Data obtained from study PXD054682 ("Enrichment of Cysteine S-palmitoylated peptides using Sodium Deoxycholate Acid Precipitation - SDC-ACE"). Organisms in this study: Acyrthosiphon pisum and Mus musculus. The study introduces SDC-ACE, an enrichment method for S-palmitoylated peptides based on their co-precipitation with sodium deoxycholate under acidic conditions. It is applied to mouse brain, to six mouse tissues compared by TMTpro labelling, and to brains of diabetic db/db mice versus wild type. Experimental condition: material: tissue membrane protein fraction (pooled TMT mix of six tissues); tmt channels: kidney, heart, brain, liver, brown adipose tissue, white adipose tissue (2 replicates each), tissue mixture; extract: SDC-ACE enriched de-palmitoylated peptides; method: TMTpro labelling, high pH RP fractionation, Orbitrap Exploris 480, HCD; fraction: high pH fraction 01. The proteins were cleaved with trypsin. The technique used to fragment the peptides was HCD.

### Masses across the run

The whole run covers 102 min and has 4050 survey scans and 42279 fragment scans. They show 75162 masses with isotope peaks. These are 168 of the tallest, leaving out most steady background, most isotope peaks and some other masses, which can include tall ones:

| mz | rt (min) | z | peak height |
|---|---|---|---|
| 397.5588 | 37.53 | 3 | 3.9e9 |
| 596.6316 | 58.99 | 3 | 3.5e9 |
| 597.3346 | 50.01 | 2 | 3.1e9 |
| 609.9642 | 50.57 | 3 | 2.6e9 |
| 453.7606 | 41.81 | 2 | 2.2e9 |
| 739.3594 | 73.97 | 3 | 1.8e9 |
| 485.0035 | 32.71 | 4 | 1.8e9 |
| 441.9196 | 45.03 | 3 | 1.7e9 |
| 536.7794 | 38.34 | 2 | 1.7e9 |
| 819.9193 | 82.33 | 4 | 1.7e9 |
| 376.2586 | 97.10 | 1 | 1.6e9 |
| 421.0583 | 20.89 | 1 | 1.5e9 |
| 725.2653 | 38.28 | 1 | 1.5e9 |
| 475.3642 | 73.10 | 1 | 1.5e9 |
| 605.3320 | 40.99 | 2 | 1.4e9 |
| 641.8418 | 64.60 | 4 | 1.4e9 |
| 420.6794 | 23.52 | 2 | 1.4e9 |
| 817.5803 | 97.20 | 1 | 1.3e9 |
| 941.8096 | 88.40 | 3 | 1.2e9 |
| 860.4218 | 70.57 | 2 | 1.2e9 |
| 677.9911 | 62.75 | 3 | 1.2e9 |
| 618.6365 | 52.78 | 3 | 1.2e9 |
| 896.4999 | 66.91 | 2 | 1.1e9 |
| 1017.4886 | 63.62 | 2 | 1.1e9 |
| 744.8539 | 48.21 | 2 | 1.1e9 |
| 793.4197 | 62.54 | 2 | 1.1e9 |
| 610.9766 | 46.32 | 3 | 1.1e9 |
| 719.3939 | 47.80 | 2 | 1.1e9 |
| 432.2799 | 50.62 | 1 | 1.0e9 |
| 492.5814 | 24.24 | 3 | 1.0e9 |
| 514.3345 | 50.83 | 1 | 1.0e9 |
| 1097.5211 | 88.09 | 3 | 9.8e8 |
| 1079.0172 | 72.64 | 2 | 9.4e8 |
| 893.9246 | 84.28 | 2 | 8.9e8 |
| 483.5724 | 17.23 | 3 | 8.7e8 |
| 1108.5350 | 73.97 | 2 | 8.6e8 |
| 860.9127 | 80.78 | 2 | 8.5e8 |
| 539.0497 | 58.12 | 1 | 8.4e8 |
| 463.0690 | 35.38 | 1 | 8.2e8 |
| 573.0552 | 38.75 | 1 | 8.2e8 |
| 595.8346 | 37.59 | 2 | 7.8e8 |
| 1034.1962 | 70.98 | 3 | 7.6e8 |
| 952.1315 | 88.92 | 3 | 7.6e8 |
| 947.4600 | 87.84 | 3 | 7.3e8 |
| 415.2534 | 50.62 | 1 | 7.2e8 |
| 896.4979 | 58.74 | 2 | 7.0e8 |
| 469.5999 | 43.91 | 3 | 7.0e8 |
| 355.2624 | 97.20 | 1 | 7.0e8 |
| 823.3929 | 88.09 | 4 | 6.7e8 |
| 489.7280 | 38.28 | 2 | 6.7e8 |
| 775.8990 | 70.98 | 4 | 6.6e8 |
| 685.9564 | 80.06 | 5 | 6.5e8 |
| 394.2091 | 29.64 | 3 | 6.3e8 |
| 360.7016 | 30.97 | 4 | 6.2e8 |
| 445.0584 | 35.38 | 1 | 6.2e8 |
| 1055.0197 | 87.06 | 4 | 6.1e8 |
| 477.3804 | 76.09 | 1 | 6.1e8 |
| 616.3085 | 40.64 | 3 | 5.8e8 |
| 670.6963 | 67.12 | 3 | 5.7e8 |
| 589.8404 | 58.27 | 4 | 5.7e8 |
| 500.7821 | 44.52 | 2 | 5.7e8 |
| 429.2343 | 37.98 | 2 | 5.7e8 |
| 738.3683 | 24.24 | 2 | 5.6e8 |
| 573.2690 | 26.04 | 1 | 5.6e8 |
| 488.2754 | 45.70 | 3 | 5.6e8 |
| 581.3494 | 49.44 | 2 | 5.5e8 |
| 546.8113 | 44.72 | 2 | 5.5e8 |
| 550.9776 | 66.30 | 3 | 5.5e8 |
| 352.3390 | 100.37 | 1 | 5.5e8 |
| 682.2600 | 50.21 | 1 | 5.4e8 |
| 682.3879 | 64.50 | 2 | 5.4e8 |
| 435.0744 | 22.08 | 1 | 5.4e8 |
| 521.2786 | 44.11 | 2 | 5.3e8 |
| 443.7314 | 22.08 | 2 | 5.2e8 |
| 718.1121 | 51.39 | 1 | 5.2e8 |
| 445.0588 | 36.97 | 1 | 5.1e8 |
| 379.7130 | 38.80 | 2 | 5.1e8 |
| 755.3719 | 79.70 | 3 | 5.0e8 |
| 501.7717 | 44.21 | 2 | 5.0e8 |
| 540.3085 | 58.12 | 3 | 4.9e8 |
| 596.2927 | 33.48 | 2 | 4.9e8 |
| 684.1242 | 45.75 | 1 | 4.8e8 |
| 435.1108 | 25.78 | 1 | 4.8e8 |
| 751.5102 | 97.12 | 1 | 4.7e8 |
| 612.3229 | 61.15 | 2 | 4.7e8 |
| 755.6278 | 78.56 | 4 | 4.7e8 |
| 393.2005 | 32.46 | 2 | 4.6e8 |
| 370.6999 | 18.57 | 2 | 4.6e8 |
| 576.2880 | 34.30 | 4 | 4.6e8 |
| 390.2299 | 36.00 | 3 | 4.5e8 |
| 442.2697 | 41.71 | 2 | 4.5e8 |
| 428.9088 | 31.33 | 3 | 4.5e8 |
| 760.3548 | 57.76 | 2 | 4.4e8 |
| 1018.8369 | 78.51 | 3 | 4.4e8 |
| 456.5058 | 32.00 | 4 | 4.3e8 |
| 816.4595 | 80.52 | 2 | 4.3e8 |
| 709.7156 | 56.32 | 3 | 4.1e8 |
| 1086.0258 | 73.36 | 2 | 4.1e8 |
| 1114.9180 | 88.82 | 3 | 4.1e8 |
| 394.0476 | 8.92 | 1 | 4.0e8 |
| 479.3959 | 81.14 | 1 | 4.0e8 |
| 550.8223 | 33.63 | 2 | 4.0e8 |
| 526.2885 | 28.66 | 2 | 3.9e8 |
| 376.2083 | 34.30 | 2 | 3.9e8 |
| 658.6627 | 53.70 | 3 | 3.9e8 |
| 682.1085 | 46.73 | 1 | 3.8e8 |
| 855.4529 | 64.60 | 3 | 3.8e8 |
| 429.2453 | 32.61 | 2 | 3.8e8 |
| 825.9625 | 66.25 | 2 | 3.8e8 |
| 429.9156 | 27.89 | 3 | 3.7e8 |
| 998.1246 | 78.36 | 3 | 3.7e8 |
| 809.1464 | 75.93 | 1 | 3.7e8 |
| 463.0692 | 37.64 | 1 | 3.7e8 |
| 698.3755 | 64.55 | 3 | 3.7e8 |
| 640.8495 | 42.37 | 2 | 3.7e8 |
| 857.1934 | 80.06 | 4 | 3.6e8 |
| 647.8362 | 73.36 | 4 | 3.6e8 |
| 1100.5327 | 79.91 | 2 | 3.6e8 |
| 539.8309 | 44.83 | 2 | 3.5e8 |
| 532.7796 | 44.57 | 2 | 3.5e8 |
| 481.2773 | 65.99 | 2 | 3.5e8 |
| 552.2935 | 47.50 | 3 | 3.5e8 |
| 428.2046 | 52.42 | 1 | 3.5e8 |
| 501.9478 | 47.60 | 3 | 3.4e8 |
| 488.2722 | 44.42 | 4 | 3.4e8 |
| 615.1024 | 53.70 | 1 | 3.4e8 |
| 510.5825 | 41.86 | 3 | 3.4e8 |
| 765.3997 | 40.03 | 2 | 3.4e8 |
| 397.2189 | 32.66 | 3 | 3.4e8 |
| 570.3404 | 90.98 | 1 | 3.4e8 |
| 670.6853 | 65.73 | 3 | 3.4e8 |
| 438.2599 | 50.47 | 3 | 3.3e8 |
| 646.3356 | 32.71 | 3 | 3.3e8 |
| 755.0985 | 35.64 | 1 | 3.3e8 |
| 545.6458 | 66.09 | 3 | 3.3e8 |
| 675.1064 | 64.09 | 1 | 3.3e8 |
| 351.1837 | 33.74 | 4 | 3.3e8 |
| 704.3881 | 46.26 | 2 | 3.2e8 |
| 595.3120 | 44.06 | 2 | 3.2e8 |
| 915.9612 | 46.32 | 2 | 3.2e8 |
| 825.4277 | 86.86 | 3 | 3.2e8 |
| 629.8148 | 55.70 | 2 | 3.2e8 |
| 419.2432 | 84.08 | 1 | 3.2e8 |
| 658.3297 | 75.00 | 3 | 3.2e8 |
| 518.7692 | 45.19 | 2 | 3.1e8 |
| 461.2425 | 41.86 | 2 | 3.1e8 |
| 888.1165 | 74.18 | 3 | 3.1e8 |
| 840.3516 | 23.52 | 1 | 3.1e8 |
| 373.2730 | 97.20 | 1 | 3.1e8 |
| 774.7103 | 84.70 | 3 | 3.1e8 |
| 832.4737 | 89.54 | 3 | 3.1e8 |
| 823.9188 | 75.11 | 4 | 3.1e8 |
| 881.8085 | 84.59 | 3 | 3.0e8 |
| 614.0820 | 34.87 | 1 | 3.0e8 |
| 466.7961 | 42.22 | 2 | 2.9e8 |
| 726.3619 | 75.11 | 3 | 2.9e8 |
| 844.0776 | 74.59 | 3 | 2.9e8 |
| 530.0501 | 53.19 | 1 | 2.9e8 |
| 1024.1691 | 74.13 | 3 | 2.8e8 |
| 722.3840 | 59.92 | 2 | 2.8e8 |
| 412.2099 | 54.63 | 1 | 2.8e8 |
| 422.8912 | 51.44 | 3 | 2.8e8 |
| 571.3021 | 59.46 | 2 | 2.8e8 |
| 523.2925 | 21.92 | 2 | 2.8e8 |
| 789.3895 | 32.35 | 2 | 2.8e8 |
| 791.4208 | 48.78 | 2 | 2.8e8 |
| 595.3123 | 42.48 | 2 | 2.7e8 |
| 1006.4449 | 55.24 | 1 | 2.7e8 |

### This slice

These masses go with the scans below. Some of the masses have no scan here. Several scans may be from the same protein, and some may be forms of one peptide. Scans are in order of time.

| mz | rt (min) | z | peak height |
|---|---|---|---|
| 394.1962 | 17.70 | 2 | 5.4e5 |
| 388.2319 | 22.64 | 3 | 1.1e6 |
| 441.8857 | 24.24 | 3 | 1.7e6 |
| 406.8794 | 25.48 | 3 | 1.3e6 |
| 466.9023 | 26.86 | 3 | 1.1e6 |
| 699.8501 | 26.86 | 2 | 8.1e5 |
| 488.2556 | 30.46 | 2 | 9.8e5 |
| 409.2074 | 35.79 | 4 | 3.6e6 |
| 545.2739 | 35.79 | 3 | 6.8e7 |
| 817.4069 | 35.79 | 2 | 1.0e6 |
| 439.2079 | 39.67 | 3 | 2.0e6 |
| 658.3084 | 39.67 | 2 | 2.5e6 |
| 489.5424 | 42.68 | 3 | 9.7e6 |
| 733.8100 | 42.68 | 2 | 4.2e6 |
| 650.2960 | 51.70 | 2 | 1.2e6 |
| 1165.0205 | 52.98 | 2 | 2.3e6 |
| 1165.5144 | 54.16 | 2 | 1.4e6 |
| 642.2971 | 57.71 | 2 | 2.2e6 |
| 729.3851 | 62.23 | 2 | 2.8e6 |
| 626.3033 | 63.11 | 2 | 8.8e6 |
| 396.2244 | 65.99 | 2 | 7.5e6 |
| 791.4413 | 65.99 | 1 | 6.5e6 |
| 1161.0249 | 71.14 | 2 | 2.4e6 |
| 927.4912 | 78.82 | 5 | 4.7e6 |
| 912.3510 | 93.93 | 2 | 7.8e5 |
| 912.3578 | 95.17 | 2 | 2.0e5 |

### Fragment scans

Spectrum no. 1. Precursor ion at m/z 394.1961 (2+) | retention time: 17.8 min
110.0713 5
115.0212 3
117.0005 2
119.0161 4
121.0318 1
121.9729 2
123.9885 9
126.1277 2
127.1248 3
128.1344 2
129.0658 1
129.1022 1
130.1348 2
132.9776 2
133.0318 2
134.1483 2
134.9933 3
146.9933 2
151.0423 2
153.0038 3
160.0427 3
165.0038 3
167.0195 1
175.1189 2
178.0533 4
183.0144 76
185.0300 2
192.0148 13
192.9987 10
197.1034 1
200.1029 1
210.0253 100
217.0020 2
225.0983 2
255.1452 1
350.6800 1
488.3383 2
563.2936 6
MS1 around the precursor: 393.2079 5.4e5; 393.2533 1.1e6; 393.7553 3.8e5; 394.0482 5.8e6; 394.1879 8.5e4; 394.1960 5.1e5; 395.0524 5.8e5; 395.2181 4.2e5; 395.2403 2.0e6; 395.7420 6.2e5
Fragment ions: 175.1189 y1 +R | 563.2936 y5 | 350.6800 y6++ +H | 225.0983 b2 +SH | 255.1452 y2-NH3 | 197.1034 a2 | 110.0713 immonium H
Assignment: SHGFSPR (strong)
Source protein: Tyrosine-protein phosphatase non-receptor type substrate 1 (Sirpa, P97797) (or a close relative)

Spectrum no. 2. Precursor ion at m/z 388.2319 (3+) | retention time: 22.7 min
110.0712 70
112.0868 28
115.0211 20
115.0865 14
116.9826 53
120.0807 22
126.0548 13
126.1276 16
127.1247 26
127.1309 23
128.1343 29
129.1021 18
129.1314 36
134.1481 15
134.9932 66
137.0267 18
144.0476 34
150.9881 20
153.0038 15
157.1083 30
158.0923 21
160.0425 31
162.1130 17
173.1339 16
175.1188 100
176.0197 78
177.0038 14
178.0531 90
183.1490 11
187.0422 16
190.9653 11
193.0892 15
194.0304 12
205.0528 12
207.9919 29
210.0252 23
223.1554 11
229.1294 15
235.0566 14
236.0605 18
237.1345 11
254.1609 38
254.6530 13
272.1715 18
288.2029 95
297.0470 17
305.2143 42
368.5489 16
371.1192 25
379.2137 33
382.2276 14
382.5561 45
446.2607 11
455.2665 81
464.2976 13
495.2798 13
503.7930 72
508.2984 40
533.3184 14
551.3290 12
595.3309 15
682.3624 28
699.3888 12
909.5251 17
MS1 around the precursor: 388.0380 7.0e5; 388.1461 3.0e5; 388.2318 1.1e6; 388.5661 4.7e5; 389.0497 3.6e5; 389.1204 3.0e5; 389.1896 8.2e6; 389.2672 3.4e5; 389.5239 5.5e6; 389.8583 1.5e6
Fragment ions: 175.1188 y1 +R | 272.1715 y2 +P | 699.3888 y6 | 909.5251 y8 +PL | 455.2665 y8++ | 503.7930 y9++ +P | 254.1609 b2 +RP | 464.2976 b4 +PL | 551.3290 b5 +S | 446.2607 b8++ +SPR | 157.1083 y1-H2O | 158.0923 y1-NH3 | 508.2984 y4-NH3 | 254.6530 y4-NH3++ | 595.3309 y5-NH3 | 682.3624 y6-NH3 | 495.2798 y9-NH3++ | 237.1345 b2-NH3 | 533.3184 b5-H2O | 382.2276 precursor-H2O+++ | 382.5561 precursor-NH3+++ | 112.0868 immonium R-NH3
Assignment: RPPLSSPRPR (very strong)
Source protein: Cytosolic endo-beta-N-acetylglucosaminidase (Engase, Q8BX80)

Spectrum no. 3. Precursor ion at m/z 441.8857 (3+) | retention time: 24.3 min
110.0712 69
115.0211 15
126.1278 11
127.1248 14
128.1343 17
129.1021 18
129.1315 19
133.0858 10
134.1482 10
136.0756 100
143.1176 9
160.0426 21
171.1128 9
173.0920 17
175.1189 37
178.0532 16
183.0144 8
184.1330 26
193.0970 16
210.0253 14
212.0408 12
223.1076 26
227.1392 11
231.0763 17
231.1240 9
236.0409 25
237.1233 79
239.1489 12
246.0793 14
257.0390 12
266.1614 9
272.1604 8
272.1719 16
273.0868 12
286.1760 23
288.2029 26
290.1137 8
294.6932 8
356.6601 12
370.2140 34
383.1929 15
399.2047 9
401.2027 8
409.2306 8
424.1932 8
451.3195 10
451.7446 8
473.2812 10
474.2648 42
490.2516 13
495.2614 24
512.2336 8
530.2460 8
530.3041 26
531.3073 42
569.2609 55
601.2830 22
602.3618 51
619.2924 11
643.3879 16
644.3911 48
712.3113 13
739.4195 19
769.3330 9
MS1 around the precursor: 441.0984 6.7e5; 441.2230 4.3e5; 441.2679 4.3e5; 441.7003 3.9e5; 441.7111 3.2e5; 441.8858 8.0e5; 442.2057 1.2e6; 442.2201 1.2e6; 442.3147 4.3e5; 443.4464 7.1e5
Fragment ions: 175.1189 y1 +R | 288.2029 y2 +L | 474.2648 y4 +GE | 602.3618 y5 +K | 739.4195 y6 +H | 370.2140 y6++ | 451.7446 y7++ +Y | 495.2614 y8++ +S | 110.0712 immonium H | 136.0756 immonium Y
Assignment: NGYSYHKGELR (very strong)
Source protein: Contactin-1 (Cntn1, P12960)

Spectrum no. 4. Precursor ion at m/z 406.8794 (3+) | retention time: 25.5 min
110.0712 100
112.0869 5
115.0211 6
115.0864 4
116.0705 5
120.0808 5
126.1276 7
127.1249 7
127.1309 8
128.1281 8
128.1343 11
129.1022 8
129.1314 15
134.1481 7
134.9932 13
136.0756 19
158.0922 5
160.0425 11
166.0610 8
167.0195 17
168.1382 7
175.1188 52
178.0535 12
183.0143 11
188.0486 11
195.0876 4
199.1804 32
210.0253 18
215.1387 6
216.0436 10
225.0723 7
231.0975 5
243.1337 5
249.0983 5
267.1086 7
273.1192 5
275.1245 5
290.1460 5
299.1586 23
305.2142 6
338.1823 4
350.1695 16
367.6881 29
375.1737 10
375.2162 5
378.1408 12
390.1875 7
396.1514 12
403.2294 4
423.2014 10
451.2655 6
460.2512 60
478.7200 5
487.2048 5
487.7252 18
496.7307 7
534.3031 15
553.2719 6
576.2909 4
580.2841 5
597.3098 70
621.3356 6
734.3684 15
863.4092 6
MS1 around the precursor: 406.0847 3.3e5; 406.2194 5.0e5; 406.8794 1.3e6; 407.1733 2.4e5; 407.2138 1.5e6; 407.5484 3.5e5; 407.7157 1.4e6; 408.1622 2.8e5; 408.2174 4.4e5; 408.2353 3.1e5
Fragment ions: 175.1188 y1 +R | 290.1460 y2 +D | 403.2294 y3 +L | 460.2512 y4 +G | 597.3098 y5 +H | 299.1586 y5++ | 734.3684 y6 +H | 367.6881 y6++ | 863.4092 y7 +E | 496.7307 y8++ +E | 553.2719 y9++ +I | 158.0922 y1-NH3 | 273.1192 y2-NH3 | 580.2841 y5-NH3 | 423.2014 y7-H2O++ | 487.7252 y8-H2O++ | 199.1804 a2 | 195.0876 internal HG | 215.1387 internal IE-CO | 243.1337 internal IE | 249.0983 internal EH-H2O | 267.1086 internal EH | 275.1245 internal HH | 378.1408 internal EEH-H2O | 396.1514 internal EEH | 110.0712 immonium H | 112.0869 immonium R-NH3
Assignment: LIEEHHGLDR (very strong)
Source protein: Transient receptor potential cation channel subfamily M member 6 (Trpm6, Q8CIR4)

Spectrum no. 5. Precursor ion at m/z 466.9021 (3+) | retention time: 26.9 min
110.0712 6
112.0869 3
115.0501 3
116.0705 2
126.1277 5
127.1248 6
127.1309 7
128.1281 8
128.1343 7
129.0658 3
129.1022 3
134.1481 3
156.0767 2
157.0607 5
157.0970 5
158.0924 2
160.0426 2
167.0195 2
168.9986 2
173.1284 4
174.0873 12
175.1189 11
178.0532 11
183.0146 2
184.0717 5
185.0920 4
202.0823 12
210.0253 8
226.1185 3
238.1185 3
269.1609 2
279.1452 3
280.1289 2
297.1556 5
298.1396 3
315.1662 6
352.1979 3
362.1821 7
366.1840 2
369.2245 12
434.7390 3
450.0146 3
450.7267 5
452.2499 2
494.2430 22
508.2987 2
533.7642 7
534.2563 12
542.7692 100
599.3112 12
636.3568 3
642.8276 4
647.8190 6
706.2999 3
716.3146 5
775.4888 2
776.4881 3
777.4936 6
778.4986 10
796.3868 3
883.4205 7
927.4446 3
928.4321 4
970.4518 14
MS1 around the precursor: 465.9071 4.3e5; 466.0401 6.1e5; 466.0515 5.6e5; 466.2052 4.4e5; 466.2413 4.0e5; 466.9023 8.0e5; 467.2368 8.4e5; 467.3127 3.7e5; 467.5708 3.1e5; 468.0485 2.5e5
Fragment ions: 175.1189 y1 +R | 369.2245 y3 +PP | 450.7267 y7++ | 494.2430 y8++ +S | 542.7692 y9++ +P | 362.1821 y9+++ | 599.3112 y10++ +L | 642.8276 y11++ +S | 202.0823 b2 +NS | 315.1662 b3 +L | 158.0924 y1-NH3 | 352.1979 y3-NH3 | 508.2987 y4-NH3 | 636.3568 y5-NH3 | 796.3868 y6-NH3 | 883.4205 y7-NH3 | 970.4518 y8-NH3 | 533.7642 y9-H2O++ | 534.2563 y9-NH3++ | 184.0717 b2-H2O | 297.1556 b3-H2O | 298.1396 b3-NH3 | 174.0873 a2 | 157.0970 internal PS-CO | 185.0920 internal PS | 716.3146 internal PSSC(cam)QR | 112.0869 immonium R-NH3
Assignment: NSLPSSC(cam)QRPPR (very strong)
Source protein: Acetyl-CoA carboxylase 2 (Acacb, E9Q4Z2)

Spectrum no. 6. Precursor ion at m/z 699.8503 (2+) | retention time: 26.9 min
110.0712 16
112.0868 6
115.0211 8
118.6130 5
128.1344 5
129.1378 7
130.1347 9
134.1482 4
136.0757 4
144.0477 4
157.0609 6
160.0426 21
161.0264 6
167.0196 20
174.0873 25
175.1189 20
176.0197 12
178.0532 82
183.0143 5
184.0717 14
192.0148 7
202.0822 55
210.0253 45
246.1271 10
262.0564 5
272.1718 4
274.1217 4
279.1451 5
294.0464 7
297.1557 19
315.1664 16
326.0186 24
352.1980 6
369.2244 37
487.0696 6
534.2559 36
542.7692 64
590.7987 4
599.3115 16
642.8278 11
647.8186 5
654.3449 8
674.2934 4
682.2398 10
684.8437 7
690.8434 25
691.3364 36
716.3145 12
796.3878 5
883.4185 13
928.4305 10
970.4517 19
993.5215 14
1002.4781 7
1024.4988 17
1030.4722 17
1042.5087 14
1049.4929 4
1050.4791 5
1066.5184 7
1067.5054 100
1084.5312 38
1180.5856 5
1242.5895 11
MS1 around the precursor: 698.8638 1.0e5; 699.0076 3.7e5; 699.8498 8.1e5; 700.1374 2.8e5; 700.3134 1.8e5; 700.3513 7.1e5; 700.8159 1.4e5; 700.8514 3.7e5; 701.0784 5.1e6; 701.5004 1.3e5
The same neutral mass as scan 5, in a different charge state and at about the same time. Recurring here: that scan's b2, b3, y1, y3, y9++, y10++ and y11++.
Fragment ions: 175.1189 y1 +R | 272.1718 y2 +P | 369.2244 y3 +P | 1084.5312 y9 | 542.7692 y9++ | 599.3115 y10++ +L | 642.8278 y11++ +S | 202.0822 b2 +NS | 315.1664 b3 +L | 1030.4722 b9 | 352.1980 y3-NH3 | 796.3878 y6-NH3 | 883.4185 y7-NH3 | 970.4517 y8-NH3 | 1066.5184 y9-H2O | 1067.5054 y9-NH3 | 534.2559 y9-NH3++ | 1180.5856 y10-NH3 | 590.7987 y10-NH3++ | 184.0717 b2-H2O | 297.1557 b3-H2O | 174.0873 a2 | 1002.4781 a9 | 690.8434 precursor-H2O++ | 691.3364 precursor-NH3++ | 716.3145 internal PSSC(cam)QR | 112.0868 immonium R-NH3
Assignment: NSLPSSC(cam)QRPPR (very strong)
Source protein: Acetyl-CoA carboxylase 2 (Acacb, E9Q4Z2)

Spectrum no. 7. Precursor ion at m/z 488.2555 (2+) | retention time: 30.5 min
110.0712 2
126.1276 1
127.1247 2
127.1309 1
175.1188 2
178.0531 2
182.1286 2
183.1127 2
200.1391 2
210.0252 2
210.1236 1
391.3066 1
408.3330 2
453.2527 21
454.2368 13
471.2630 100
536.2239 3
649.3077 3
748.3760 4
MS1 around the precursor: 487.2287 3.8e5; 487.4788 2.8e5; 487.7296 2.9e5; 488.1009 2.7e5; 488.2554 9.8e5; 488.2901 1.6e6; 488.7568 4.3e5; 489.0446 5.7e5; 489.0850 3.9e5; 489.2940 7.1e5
Fragment ions: 175.1188 y1 +R | 536.2239 y4 +NC(cam)S | 649.3077 y5 +L | 748.3760 y6 +V | 210.1236 b2-H2O | 200.1391 a2
Assignment: QVVLNC(cam)SR (strong)
Source protein: Protein HID1 (Hid1, Q8R1F6)

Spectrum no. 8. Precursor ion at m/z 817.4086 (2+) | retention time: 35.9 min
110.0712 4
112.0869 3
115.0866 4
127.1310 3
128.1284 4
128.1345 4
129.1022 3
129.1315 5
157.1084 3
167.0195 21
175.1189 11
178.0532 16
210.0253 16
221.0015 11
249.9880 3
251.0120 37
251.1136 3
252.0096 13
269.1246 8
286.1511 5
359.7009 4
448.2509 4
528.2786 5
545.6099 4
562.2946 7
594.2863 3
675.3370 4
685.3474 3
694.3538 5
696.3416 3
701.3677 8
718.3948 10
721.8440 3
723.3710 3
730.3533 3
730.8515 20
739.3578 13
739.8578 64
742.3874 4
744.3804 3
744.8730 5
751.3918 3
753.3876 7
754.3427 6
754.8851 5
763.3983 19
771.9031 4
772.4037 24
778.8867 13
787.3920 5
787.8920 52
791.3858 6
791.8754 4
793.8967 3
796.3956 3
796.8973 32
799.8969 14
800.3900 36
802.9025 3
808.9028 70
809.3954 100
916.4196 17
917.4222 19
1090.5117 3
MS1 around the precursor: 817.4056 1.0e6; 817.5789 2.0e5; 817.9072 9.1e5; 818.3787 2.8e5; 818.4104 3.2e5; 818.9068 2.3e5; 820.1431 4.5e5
Fragment ions: 175.1189 y1 +R | 448.2509 y4 +VSS | 718.3948 y6 +NR | 359.7009 y6++ | 286.1511 b2 +ER | 528.2786 b4 +LE | 916.4196 b7 +LC(cam)D | 730.3533 b12++ | 157.1084 y1-H2O | 701.3677 y6-NH3 | 269.1246 b2-NH3 | 721.8440 b12-NH3++ | 112.0869 immonium R-NH3 | 917.4222 b7 isotope
Assignment: ERLELC(cam)DNRVSSR (strong)
Source protein: Cytochrome b-c1 complex subunit 6, mitochondrial (Uqcrh, P99028)

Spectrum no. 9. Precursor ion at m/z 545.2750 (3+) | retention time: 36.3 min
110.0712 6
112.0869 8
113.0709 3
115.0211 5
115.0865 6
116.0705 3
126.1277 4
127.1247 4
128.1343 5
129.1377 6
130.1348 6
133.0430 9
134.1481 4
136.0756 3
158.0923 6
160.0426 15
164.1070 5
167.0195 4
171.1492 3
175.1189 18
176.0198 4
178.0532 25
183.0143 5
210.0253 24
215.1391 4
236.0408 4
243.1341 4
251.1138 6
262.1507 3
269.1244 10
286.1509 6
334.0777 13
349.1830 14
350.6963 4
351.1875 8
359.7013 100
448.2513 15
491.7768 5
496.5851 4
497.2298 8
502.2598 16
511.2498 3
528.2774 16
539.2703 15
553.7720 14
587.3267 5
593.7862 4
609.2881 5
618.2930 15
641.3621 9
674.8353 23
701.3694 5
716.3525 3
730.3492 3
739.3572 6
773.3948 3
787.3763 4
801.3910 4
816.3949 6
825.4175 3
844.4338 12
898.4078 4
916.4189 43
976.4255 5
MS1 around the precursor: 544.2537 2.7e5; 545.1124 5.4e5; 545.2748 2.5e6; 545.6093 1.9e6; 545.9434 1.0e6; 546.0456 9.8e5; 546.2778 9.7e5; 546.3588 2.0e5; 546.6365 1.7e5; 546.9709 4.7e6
The same neutral mass as scan 8, in a different charge state and at about the same time. Shared peaks include scan 8's b2, b4, b7, b12++, y1, y4 and y6++.
Fragment ions: 175.1189 y1 +R | 262.1507 y2 +S | 349.1830 y3 +S | 448.2513 y4 +V | 359.7013 y6++ +NR | 497.2298 y8++ +C(cam)D | 553.7720 y9++ +L | 618.2930 y10++ +E | 674.8353 y11++ +L | 502.2598 y12+++ +R | 286.1509 b2 +ER | 528.2774 b4 +LE | 641.3621 b5 +L | 801.3910 b6 +C(cam) | 916.4189 b7 +D | 593.7862 b9++ +NR | 730.3492 b12++ +VSS | 158.0923 y1-NH3 | 587.3267 y5-NH3 | 701.3694 y6-NH3 | 350.6963 y6-H2O++ | 351.1875 y6-NH3++ | 816.3949 y7-NH3 | 976.4255 y8-NH3 | 609.2881 y10-H2O++ | 269.1244 b2-NH3 | 511.2498 b4-NH3 | 898.4078 b7-H2O | 773.3948 a6 | 539.2703 precursor-H2O+++ | 215.1391 internal LE-CO | 243.1341 internal LE | 112.0869 immonium R-NH3 | 133.0430 immonium C(cam)
Assignment: ERLELC(cam)DNRVSSR (very strong)
Source protein: Cytochrome b-c1 complex subunit 6, mitochondrial (Uqcrh, P99028)

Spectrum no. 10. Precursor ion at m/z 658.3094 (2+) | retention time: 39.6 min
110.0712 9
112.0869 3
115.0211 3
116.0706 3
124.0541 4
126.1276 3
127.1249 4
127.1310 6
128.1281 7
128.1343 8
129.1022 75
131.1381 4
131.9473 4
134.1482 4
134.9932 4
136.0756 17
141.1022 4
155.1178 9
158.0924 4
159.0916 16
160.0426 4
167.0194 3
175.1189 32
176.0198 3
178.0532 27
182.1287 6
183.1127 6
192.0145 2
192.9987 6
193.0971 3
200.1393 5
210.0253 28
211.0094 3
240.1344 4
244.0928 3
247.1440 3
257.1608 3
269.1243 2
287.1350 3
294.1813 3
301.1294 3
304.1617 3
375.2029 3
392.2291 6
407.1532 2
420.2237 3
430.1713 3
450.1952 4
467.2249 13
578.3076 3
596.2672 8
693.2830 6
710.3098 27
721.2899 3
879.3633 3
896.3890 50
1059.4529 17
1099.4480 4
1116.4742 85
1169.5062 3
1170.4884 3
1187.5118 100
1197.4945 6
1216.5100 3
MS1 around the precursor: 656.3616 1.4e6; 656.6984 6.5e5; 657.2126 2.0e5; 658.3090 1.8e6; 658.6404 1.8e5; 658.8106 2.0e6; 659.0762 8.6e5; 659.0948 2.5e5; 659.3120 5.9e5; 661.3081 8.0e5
Fragment ions: 175.1189 y1 +R | 304.1617 y2 +E | 467.2249 y3 +Y | 596.2672 y4 +E | 710.3098 y5 +N | 896.3890 y6 +W | 1059.4529 y7 +Y | 1116.4742 y8 +G | 1187.5118 y9 +A | 200.1393 b2 +KA | 257.1608 b3 +G | 420.2237 b4 +Y | 158.0924 y1-NH3 | 287.1350 y2-NH3 | 450.1952 y3-NH3 | 693.2830 y5-NH3 | 879.3633 y6-NH3 | 1099.4480 y8-NH3 | 1169.5062 y9-H2O | 1170.4884 y9-NH3 | 182.1287 b2-H2O | 183.1127 b2-NH3 | 240.1344 b3-NH3 | 392.2291 a4 | 244.0928 internal NE | 301.1294 internal WN | 407.1532 internal NEY | 430.1713 internal WNE | 112.0869 immonium R-NH3 | 136.0756 immonium Y | 159.0916 immonium W
Assignment: KAGYWNEYER (very strong)
Source protein: Glutamate receptor 3 (Gria3, Q9Z2W9)

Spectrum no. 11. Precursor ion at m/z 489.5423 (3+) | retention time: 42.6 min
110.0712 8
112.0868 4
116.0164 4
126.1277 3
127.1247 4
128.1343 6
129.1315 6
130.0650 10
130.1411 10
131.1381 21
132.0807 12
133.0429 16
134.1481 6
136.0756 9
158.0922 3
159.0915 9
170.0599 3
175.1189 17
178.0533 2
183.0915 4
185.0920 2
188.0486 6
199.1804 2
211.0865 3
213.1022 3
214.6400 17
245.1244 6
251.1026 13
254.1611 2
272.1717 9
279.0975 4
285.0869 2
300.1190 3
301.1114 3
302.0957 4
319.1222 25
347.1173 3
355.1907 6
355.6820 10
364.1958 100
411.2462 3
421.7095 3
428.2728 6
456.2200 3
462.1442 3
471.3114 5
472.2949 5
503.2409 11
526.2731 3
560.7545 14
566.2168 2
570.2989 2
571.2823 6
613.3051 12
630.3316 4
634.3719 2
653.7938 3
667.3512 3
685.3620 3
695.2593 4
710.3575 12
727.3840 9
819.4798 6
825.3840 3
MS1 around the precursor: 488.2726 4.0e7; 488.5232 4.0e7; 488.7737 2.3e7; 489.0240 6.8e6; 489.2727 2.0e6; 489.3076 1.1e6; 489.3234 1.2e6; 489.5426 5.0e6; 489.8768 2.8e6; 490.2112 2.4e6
Fragment ions: 175.1189 y1 +R | 272.1717 y2 +P | 428.2728 y3 +R | 214.6400 y3++ | 630.3316 y5 +SD | 727.3840 y6 +P | 364.1958 y6++ | 421.7095 y7++ +D | 503.2409 y8++ +Y | 560.7545 y9++ +D | 653.7938 y10++ +W | 347.1173 b2 +C(cam)W | 462.1442 b3 +D | 158.0922 y1-NH3 | 254.1611 y2-H2O | 411.2462 y3-NH3 | 526.2731 y4-NH3 | 613.3051 y5-NH3 | 710.3575 y6-NH3 | 355.1907 y6-H2O++ | 355.6820 y6-NH3++ | 825.3840 y7-NH3 | 133.0429 a1 | 319.1222 a2 | 185.0920 internal PS | 251.1026 internal DY-CO | 279.0975 internal DY | 300.1190 internal DPS | 456.2200 internal PSDR | 112.0868 immonium R-NH3 | 136.0756 immonium Y | 159.0915 immonium W
Assignment: C(cam)WDYDPSDRPR (very strong)
Source protein: Protein-tyrosine kinase 2-beta (Ptk2b, Q9QVP9)

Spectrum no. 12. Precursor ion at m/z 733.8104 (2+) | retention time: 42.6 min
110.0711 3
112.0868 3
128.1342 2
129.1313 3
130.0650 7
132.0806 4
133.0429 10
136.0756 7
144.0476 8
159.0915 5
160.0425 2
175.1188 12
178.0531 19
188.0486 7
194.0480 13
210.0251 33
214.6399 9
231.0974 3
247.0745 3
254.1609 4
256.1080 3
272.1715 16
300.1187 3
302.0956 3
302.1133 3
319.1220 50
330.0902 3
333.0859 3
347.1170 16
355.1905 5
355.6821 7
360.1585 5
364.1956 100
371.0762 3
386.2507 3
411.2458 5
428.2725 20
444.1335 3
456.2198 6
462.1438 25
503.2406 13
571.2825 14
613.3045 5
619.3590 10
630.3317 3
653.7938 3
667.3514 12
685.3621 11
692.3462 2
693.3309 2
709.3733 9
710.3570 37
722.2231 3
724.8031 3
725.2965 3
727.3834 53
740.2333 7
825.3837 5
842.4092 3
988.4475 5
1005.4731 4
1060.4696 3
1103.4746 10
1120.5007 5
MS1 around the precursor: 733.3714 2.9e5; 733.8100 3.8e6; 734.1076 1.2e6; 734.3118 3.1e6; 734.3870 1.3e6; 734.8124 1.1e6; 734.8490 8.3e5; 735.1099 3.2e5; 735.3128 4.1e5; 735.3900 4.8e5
The same neutral mass as scan 11, at another charge and at about the same time. Recurring here: that scan's y1, y2, y3, y5, y6, y6++, y8++ and y10++.
Fragment ions: 175.1188 y1 +R | 272.1715 y2 +P | 428.2725 y3 +R | 630.3317 y5 +SD | 727.3834 y6 +P | 364.1956 y6++ | 842.4092 y7 +D | 1005.4731 y8 +Y | 503.2406 y8++ | 1120.5007 y9 +D | 653.7938 y10++ +W | 347.1170 b2 +C(cam)W | 462.1438 b3 +D | 740.2333 b5 +YD | 254.1609 y2-H2O | 411.2458 y3-NH3 | 613.3045 y5-NH3 | 709.3733 y6-H2O | 710.3570 y6-NH3 | 355.1905 y6-H2O++ | 355.6821 y6-NH3++ | 825.3837 y7-NH3 | 988.4475 y8-NH3 | 1103.4746 y9-NH3 | 444.1335 b3-H2O | 722.2231 b5-H2O | 133.0429 a1 | 319.1220 a2 | 724.8031 precursor-H2O++ | 725.2965 precursor-NH3++ | 300.1187 internal DPS | 302.1133 internal WD | 456.2198 internal PSDR | 112.0868 immonium R-NH3 | 136.0756 immonium Y | 159.0915 immonium W
Assignment: C(cam)WDYDPSDRPR (very strong)
Source protein: Protein-tyrosine kinase 2-beta (Ptk2b, Q9QVP9)

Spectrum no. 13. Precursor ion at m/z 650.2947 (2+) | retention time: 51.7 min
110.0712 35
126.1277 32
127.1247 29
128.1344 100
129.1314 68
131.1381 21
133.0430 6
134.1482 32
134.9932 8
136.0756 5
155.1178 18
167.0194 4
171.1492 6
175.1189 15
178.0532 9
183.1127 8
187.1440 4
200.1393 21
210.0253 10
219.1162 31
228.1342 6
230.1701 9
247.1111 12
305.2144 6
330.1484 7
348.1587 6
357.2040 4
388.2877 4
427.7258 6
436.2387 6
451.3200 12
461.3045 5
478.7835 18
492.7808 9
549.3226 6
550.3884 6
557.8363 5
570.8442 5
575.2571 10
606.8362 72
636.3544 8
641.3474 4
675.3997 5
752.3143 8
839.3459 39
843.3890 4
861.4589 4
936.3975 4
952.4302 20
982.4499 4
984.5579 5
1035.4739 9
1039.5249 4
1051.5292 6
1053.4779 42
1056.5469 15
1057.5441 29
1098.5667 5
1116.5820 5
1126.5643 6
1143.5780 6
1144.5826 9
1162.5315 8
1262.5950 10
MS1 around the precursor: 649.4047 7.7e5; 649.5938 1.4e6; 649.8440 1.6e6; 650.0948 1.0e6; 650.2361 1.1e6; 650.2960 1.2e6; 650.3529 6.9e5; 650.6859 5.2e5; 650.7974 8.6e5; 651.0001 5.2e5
Fragment ions: 175.1189 y1 +R | 752.3143 y6 | 839.3459 y7 +S | 952.4302 y8 +I | 1053.4779 y9 +T | 247.1111 b2 +M(ox)V | 348.1587 b3 +T | 575.2571 y5-NH3 | 1035.4739 y9-H2O | 183.1127 b2-CH4SO | 330.1484 b3-H2O | 219.1162 a2 | 133.0430 immonium C(cam)
Assignment: M(ox)VTISC(cam)W(diox)AGAR (strong)
Source protein: Intercellular adhesion molecule 5 (Icam5, Q60625)

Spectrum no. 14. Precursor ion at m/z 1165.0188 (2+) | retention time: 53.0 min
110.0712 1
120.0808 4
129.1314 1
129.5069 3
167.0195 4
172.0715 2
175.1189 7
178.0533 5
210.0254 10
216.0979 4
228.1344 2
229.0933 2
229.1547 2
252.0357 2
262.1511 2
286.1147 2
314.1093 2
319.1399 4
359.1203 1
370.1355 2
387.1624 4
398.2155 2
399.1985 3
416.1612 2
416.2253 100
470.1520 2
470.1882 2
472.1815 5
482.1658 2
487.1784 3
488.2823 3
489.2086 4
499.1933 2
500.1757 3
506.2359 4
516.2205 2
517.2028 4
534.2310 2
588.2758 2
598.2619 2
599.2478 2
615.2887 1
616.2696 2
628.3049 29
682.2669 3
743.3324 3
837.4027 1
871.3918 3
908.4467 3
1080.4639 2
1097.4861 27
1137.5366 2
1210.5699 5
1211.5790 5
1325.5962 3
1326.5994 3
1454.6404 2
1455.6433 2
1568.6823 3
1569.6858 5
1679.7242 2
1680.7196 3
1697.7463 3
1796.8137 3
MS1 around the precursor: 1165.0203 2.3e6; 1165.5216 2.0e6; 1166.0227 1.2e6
Fragment ions: 175.1189 y1 +R | 262.1511 y2 +S | 416.2253 y4 +PG | 628.3049 y6 +PD | 743.3324 y7 +D | 871.3918 y8 +Q | 1097.4861 y10 +PE | 1210.5699 y11 +I | 1325.5962 y12 +D | 1454.6404 y13 +E | 1568.6823 y14 +N | 216.0979 b2 +TN | 387.1624 b4 +NG | 534.2310 b5 +F | 398.2155 y4-H2O | 399.1985 y4-NH3 | 1080.4639 y10-NH3 | 1679.7242 y15-NH3 | 370.1355 b4-NH3 | 516.2205 b5-H2O | 517.2028 b5-NH3 | 615.2887 b6-H2O | 616.2696 b6-NH3 | 1569.6858 b14-NH3 | 506.2359 a5 | 172.0715 internal NG | 228.1344 internal VQ | 229.0933 internal NN | 286.1147 internal NNG | 319.1399 internal NGF | 359.1203 internal NED | 470.1882 internal PEQD | 487.1784 internal QNED | 682.2669 internal PEQDPD | 120.0808 immonium F | 1211.5790 y11 isotope | 1326.5994 y12 isotope | 1455.6433 y13 isotope | 1680.7196 y15-NH3 isotope
Assignment: TNNGFVQNEDIPEQDPDPGSR (very strong)
Source protein: Amino acid transporter heavy chain SLC3A1 (Slc3a1, Q91WV7)

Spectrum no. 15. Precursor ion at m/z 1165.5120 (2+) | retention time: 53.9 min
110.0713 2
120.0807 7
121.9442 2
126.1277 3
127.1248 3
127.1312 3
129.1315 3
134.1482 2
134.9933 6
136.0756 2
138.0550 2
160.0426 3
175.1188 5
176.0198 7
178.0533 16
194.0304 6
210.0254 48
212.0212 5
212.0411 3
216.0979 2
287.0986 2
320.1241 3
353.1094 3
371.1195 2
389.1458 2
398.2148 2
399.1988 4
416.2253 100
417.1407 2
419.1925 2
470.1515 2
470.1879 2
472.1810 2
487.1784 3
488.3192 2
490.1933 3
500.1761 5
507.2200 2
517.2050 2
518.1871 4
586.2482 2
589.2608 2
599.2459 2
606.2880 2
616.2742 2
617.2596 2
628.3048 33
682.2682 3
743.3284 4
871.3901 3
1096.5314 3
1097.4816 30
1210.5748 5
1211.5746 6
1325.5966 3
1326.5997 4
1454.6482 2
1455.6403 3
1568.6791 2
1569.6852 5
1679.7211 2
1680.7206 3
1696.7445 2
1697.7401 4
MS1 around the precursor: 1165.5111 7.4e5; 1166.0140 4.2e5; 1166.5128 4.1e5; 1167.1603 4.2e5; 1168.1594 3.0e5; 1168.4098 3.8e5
Relative to scan 14, this peptide measures about 0.99 Da heavier. Recurring here: that scan's y6, y7, y8, y10, y11, y12, y13 and y14.
Fragment ions: 175.1188 y1 +R | 416.2253 y4 +PGS | 628.3048 y6 +PD | 743.3284 y7 +D | 871.3901 y8 +Q | 1097.4816 y10 +PE | 1210.5748 y11 +I | 1325.5966 y12 +D | 1454.6482 y13 +E | 1568.6791 y14 +N | 1696.7445 y15 +Q | 216.0979 b2 +TN | 398.2148 y4-H2O | 399.1988 y4-NH3 | 1679.7211 y15-NH3 | 371.1195 b4-NH3 | 517.2050 b5-H2O | 518.1871 b5-NH3 | 616.2742 b6-H2O | 617.2596 b6-NH3 | 1569.6852 b14-H2O | 287.0986 internal NN(deam)G | 320.1241 internal N(deam)GF | 419.1925 internal N(deam)GFV | 470.1879 internal PEQD | 487.1784 internal QNED | 682.2682 internal PEQDPD | 120.0807 immonium F | 1211.5746 y11 isotope | 1326.5997 y12 isotope | 1680.7206 y15-NH3 isotope
Assignment: TNN(deam)GFVQNEDIPEQDPDPGSR (strong)
Source protein: Amino acid transporter heavy chain SLC3A1 (Slc3a1, Q91WV7)

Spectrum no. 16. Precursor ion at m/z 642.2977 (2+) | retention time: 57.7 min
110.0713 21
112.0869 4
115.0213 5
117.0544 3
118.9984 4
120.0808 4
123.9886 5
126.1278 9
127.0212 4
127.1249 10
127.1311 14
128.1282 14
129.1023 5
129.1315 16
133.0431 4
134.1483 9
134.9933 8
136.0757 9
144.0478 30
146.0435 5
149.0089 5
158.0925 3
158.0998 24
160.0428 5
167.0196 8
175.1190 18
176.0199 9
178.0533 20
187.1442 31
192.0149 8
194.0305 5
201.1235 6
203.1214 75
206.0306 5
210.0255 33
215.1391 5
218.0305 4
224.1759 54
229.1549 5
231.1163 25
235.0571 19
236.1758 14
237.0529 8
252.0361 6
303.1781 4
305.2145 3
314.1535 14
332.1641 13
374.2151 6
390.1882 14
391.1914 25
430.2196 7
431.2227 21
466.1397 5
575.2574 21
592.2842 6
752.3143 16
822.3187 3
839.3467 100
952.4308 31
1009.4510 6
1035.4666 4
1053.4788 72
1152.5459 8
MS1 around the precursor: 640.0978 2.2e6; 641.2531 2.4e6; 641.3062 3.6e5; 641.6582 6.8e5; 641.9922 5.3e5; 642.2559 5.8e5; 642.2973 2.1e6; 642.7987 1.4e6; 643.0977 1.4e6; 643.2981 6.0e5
Compared with scan 13, this peptide measures about 15.99 Da lighter. Shared peaks include that scan's y1, y6, y7, y8 and y9. Shifted by that mass: scan 13's b2 to 231.1163, b3 to 332.1641.
Fragment ions: 175.1190 y1 +R | 303.1781 y3 +GA | 374.2151 y4 +A | 592.2842 y5 +W(diox) | 752.3143 y6 +C(cam) | 839.3467 y7 +S | 952.4308 y8 +I | 1053.4788 y9 +T | 1152.5459 y10 +V | 231.1163 b2 +MV | 332.1641 b3 +T | 158.0925 y1-NH3 | 575.2574 y5-NH3 | 822.3187 y7-NH3 | 1035.4666 y9-H2O | 314.1535 b3-H2O | 203.1214 a2 | 187.1442 internal TI-CO | 201.1235 internal VT | 215.1391 internal TI | 466.1397 internal SC(cam)W(diox) | 112.0869 immonium R-NH3 | 133.0431 immonium C(cam)
Assignment: MVTISC(cam)W(diox)AGAR (strong)
Source protein: Intercellular adhesion molecule 5 (Icam5, Q60625)

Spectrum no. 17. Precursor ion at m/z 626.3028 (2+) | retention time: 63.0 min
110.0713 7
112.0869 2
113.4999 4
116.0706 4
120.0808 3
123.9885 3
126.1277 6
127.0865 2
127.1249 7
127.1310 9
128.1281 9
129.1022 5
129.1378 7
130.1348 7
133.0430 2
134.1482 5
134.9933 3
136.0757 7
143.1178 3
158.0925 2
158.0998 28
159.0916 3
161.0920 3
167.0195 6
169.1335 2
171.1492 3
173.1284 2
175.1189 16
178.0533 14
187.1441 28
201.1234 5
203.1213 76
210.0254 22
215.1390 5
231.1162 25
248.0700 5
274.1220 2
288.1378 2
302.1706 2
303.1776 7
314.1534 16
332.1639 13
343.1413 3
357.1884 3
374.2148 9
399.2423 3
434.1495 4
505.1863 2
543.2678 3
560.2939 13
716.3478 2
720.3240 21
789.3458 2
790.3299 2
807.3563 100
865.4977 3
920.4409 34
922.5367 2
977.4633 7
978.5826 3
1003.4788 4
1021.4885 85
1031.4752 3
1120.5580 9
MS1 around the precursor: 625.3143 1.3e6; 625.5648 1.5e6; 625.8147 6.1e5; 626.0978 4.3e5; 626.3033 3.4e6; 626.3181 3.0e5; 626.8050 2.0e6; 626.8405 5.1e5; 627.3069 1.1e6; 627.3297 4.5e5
Compared with scan 16, the neutral mass is about 31.99 Da lighter. Recurring here: that scan's b2, b3, y1, y3 and y4. Shifted by that mass: that scan's y5 to 560.2939, y6 to 720.3240, y7 to 807.3563, y8 to 920.4409, y9 to 1021.4885.
Fragment ions: 175.1189 y1 +R | 303.1776 y3 +GA | 374.2148 y4 +A | 560.2939 y5 +W | 720.3240 y6 +C(cam) | 807.3563 y7 +S | 920.4409 y8 +I | 1021.4885 y9 +T | 1120.5580 y10 +V | 231.1162 b2 +MV | 332.1639 b3 +T | 158.0925 y1-NH3 | 357.1884 y4-NH3 | 543.2678 y5-NH3 | 789.3458 y7-H2O | 790.3299 y7-NH3 | 1003.4788 y9-H2O | 314.1534 b3-H2O | 203.1213 a2 | 173.1284 internal VT-CO | 187.1441 internal TI-CO | 201.1234 internal VT | 215.1390 internal TI | 248.0700 internal SC(cam) | 302.1706 internal TIS | 434.1495 internal SC(cam)W | 505.1863 internal SC(cam)WA | 112.0869 immonium R-NH3 | 133.0430 immonium C(cam) | 159.0916 immonium W
Assignment: MVTISC(cam)WAGAR (very strong)
Source protein: Intercellular adhesion molecule 5 (Icam5, Q60625)

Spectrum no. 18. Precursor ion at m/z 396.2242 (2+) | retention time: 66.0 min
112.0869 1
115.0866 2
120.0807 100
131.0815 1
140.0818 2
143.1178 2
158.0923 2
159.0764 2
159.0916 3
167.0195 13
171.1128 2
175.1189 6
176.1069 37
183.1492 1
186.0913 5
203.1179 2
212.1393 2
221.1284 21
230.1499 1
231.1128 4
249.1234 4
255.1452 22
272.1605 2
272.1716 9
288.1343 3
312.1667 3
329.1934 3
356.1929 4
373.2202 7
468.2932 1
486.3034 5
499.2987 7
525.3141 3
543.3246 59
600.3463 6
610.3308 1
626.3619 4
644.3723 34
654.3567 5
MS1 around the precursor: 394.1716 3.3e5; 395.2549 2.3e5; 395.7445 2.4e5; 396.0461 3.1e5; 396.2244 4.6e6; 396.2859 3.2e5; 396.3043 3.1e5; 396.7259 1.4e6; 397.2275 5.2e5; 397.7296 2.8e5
Fragment ions: 175.1189 y1 +R | 272.1716 y2 +P | 373.2202 y3 +T | 486.3034 y4 +L | 543.3246 y5 +G | 644.3723 y6 +T | 249.1234 b2 +FT | 158.0923 y1-NH3 | 255.1452 y2-NH3 | 356.1929 y3-NH3 | 468.2932 y4-H2O | 525.3141 y5-H2O | 626.3619 y6-H2O | 231.1128 b2-H2O | 288.1343 b3-H2O | 221.1284 a2 | 131.0815 internal TG-CO | 143.1178 internal GL-CO | 159.0764 internal TG | 171.1128 internal GL | 272.1605 internal TGL | 112.0869 immonium R-NH3 | 120.0807 immonium F
Assignment: FTGLTPR (very strong)
Source protein: Mitochondrial carrier homolog 2 (Mtch2, Q791V5)

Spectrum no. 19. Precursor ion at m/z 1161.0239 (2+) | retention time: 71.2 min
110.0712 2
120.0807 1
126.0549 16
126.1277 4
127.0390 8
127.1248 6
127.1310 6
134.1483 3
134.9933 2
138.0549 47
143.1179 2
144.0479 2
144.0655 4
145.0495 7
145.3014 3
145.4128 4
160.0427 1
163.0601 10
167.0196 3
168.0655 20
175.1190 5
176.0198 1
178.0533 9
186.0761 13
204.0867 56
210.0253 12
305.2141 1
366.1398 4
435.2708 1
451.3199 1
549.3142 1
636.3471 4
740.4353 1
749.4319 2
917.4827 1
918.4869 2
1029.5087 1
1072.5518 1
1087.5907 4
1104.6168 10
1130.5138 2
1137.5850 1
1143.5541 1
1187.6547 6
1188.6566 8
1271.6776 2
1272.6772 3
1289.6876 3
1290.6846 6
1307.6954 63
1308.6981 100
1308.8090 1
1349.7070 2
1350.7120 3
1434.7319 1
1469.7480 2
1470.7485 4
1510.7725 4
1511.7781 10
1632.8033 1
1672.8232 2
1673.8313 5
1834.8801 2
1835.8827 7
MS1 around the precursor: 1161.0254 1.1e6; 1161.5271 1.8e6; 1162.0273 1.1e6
Fragment ions: 175.1190 y1 +R | 435.2708 y3 +FI | 549.3142 y4 +N | 636.3471 y5 +S | 749.4319 y6 +L | 917.4827 y8-NH3 | 143.1179 a2 | 138.0549 oxonium HexNAc fragment | 144.0655 oxonium HexNAc fragment | 168.0655 oxonium HexNAc-2H2O | 186.0761 oxonium HexNAc-H2O | 204.0867 oxonium HexNAc | 366.1398 oxonium HexHexNAc | 1104.6168 Y0 | 1307.6954 Y1 | 1510.7725 Y2 | 1672.8232 Y3 | 1834.8801 Y4 | 120.0807 immonium F | 1308.6981 Y1 isotope
Assignment: GIAN(HexNAc2Hex5)LSNFIR (strong)
Source protein: Tyrosine-protein phosphatase non-receptor type substrate 1 (Sirpa, P97797)

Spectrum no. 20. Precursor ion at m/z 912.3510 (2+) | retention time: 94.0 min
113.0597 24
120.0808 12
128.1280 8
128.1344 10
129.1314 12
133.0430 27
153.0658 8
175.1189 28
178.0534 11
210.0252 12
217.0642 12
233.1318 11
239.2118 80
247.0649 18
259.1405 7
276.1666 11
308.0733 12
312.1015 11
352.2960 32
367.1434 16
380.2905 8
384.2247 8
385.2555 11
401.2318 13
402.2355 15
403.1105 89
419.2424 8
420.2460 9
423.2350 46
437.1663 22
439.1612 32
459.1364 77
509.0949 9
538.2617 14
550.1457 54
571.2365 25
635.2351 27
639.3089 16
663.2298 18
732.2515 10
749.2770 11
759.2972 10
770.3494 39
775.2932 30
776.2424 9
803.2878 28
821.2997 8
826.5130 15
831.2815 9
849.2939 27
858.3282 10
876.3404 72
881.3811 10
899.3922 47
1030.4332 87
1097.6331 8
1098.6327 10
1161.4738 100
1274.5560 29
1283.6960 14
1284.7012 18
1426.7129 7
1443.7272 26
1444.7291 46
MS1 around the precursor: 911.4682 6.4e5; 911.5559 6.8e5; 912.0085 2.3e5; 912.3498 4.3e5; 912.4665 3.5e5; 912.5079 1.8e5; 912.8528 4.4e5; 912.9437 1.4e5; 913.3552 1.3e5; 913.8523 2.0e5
Fragment ions: 175.1189 y1 +R | 276.1666 y2 +T | 423.2350 y3 +F | 538.2617 y4 +D | 639.3089 y5 +T | 770.3494 y6 +M | 899.3922 y7 +E | 1030.4332 y8 +M | 1161.4738 y9 +M | 1274.5560 y10 +I | 403.1105 b3 +(pyro)-QMC(cam) | 550.1457 b4 +M(ox) | 663.2298 b5 +I | 259.1405 y2-NH3 | 881.3811 y7-H2O | 635.2351 a5 | 120.0808 immonium F | 133.0430 immonium C(cam)
Assignment: (pyro)-QMC(cam)M(ox)IMMEMTDFTR (very strong)
Source protein: Catenin alpha-1 (Ctnna1, P26231) (or a close relative)

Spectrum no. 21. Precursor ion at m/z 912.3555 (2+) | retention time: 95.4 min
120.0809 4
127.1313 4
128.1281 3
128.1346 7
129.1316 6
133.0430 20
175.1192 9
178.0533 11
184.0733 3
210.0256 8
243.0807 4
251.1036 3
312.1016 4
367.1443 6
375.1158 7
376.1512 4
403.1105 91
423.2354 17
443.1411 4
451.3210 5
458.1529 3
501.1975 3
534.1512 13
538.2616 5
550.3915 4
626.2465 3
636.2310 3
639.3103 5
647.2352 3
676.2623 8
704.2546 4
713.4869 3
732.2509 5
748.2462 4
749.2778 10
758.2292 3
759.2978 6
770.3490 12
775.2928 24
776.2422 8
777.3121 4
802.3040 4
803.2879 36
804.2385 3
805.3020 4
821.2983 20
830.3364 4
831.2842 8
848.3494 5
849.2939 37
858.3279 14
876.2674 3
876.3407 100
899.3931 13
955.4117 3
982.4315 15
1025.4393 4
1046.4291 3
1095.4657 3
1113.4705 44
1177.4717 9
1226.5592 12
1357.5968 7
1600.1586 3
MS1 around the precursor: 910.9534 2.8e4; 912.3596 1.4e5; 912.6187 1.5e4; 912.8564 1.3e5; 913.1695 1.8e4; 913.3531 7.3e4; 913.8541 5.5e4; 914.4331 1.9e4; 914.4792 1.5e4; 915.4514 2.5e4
The same precursor as scan 20. A modification may sit on another residue here, which would move the fragments between the two sites. Recurring here: scan 20's b3, y1, y3, y4, y5, y6 and y7.
Fragment ions: 175.1192 y1 +R | 423.2354 y3 +FT | 538.2616 y4 +D | 639.3103 y5 +T | 770.3490 y6 +M | 899.3931 y7 +E | 1046.4291 y8 +M(ox) | 1177.4717 y9 +M | 243.0807 b2 +(pyro)-QM | 403.1105 b3 +C(cam) | 534.1512 b4 +M | 647.2352 b5 +I | 982.4315 y8-CH4SO | 1113.4705 y9-CH4SO | 1226.5592 y10-CH4SO | 1357.5968 y11-CH4SO | 375.1158 a3 | 120.0809 immonium F | 133.0430 immonium C(cam)
Assignment: (pyro)-QMC(cam)MIMM(ox)EMTDFTR (strong); (pyro)-QMC(cam)MIM(ox)MEMTDFTR (very weak)
Source protein: Catenin alpha-1 (Ctnna1, P26231) (or a close relative)

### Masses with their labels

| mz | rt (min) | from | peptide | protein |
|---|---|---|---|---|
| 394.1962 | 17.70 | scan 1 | SHGFSPR | Sirpa (or a close relative) |
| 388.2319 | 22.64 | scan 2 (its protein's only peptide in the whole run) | RPPLSSPRPR | Engase (rests on one peptide) |
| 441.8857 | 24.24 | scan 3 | NGYSYHKGELR | Cntn1 |
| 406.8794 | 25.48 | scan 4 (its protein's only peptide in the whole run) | LIEEHHGLDR | Trpm6 (rests on one peptide) |
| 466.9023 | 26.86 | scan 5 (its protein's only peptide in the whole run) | NSLPSSC(cam)QRPPR | Acacb (rests on one peptide) |
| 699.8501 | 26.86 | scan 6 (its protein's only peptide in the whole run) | NSLPSSC(cam)QRPPR | Acacb (rests on one peptide) |
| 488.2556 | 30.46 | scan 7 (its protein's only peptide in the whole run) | QVVLNC(cam)SR | Hid1 (rests on one peptide) |
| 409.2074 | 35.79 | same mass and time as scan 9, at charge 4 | ERLELC(cam)DNRVSSR | Uqcrh |
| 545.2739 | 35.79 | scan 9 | ERLELC(cam)DNRVSSR | Uqcrh |
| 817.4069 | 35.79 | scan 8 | ERLELC(cam)DNRVSSR | Uqcrh |
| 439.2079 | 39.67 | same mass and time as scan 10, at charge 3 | KAGYWNEYER | Gria3 |
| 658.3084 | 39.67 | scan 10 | KAGYWNEYER | Gria3 |
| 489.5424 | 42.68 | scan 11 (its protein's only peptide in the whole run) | C(cam)WDYDPSDRPR | Ptk2b (rests on one peptide) |
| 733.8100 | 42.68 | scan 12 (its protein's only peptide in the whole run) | C(cam)WDYDPSDRPR | Ptk2b (rests on one peptide) |
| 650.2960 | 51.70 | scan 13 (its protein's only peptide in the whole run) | M(ox)VTISC(cam)W(diox)AGAR | Icam5 (rests on one peptide) |
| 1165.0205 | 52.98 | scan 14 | TNNGFVQNEDIPEQDPDPGSR | Slc3a1 |
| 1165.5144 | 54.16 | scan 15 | TNN(deam)GFVQNEDIPEQDPDPGSR | Slc3a1 |
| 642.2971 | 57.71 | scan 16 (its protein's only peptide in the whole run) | MVTISC(cam)W(diox)AGAR | Icam5 (rests on one peptide) |
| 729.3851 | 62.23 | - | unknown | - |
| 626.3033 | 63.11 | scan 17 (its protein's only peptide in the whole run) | MVTISC(cam)WAGAR | Icam5 (rests on one peptide) |
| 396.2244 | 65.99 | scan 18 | FTGLTPR | Mtch2 |
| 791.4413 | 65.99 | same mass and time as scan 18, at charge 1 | FTGLTPR | Mtch2 |
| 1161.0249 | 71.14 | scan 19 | GIAN(HexNAc2Hex5)LSNFIR | Sirpa |
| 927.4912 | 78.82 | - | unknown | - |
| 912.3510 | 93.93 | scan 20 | (pyro)-QMC(cam)M(ox)IMMEMTDFTR | Ctnna1 (or a close relative) |
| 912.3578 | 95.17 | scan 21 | (pyro)-QMC(cam)MIMM(ox)EMTDFTR (site uncertain) | Ctnna1 (or a close relative) |

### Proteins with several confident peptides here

- Scans 1 and 19: 2 peptides of Tyrosine-protein phosphatase non-receptor type substrate 1 (Sirpa, P97797). These scans cover residues 173-179 and 243-252 of its 513 residues. 1 of the peptides could also come from a close relative.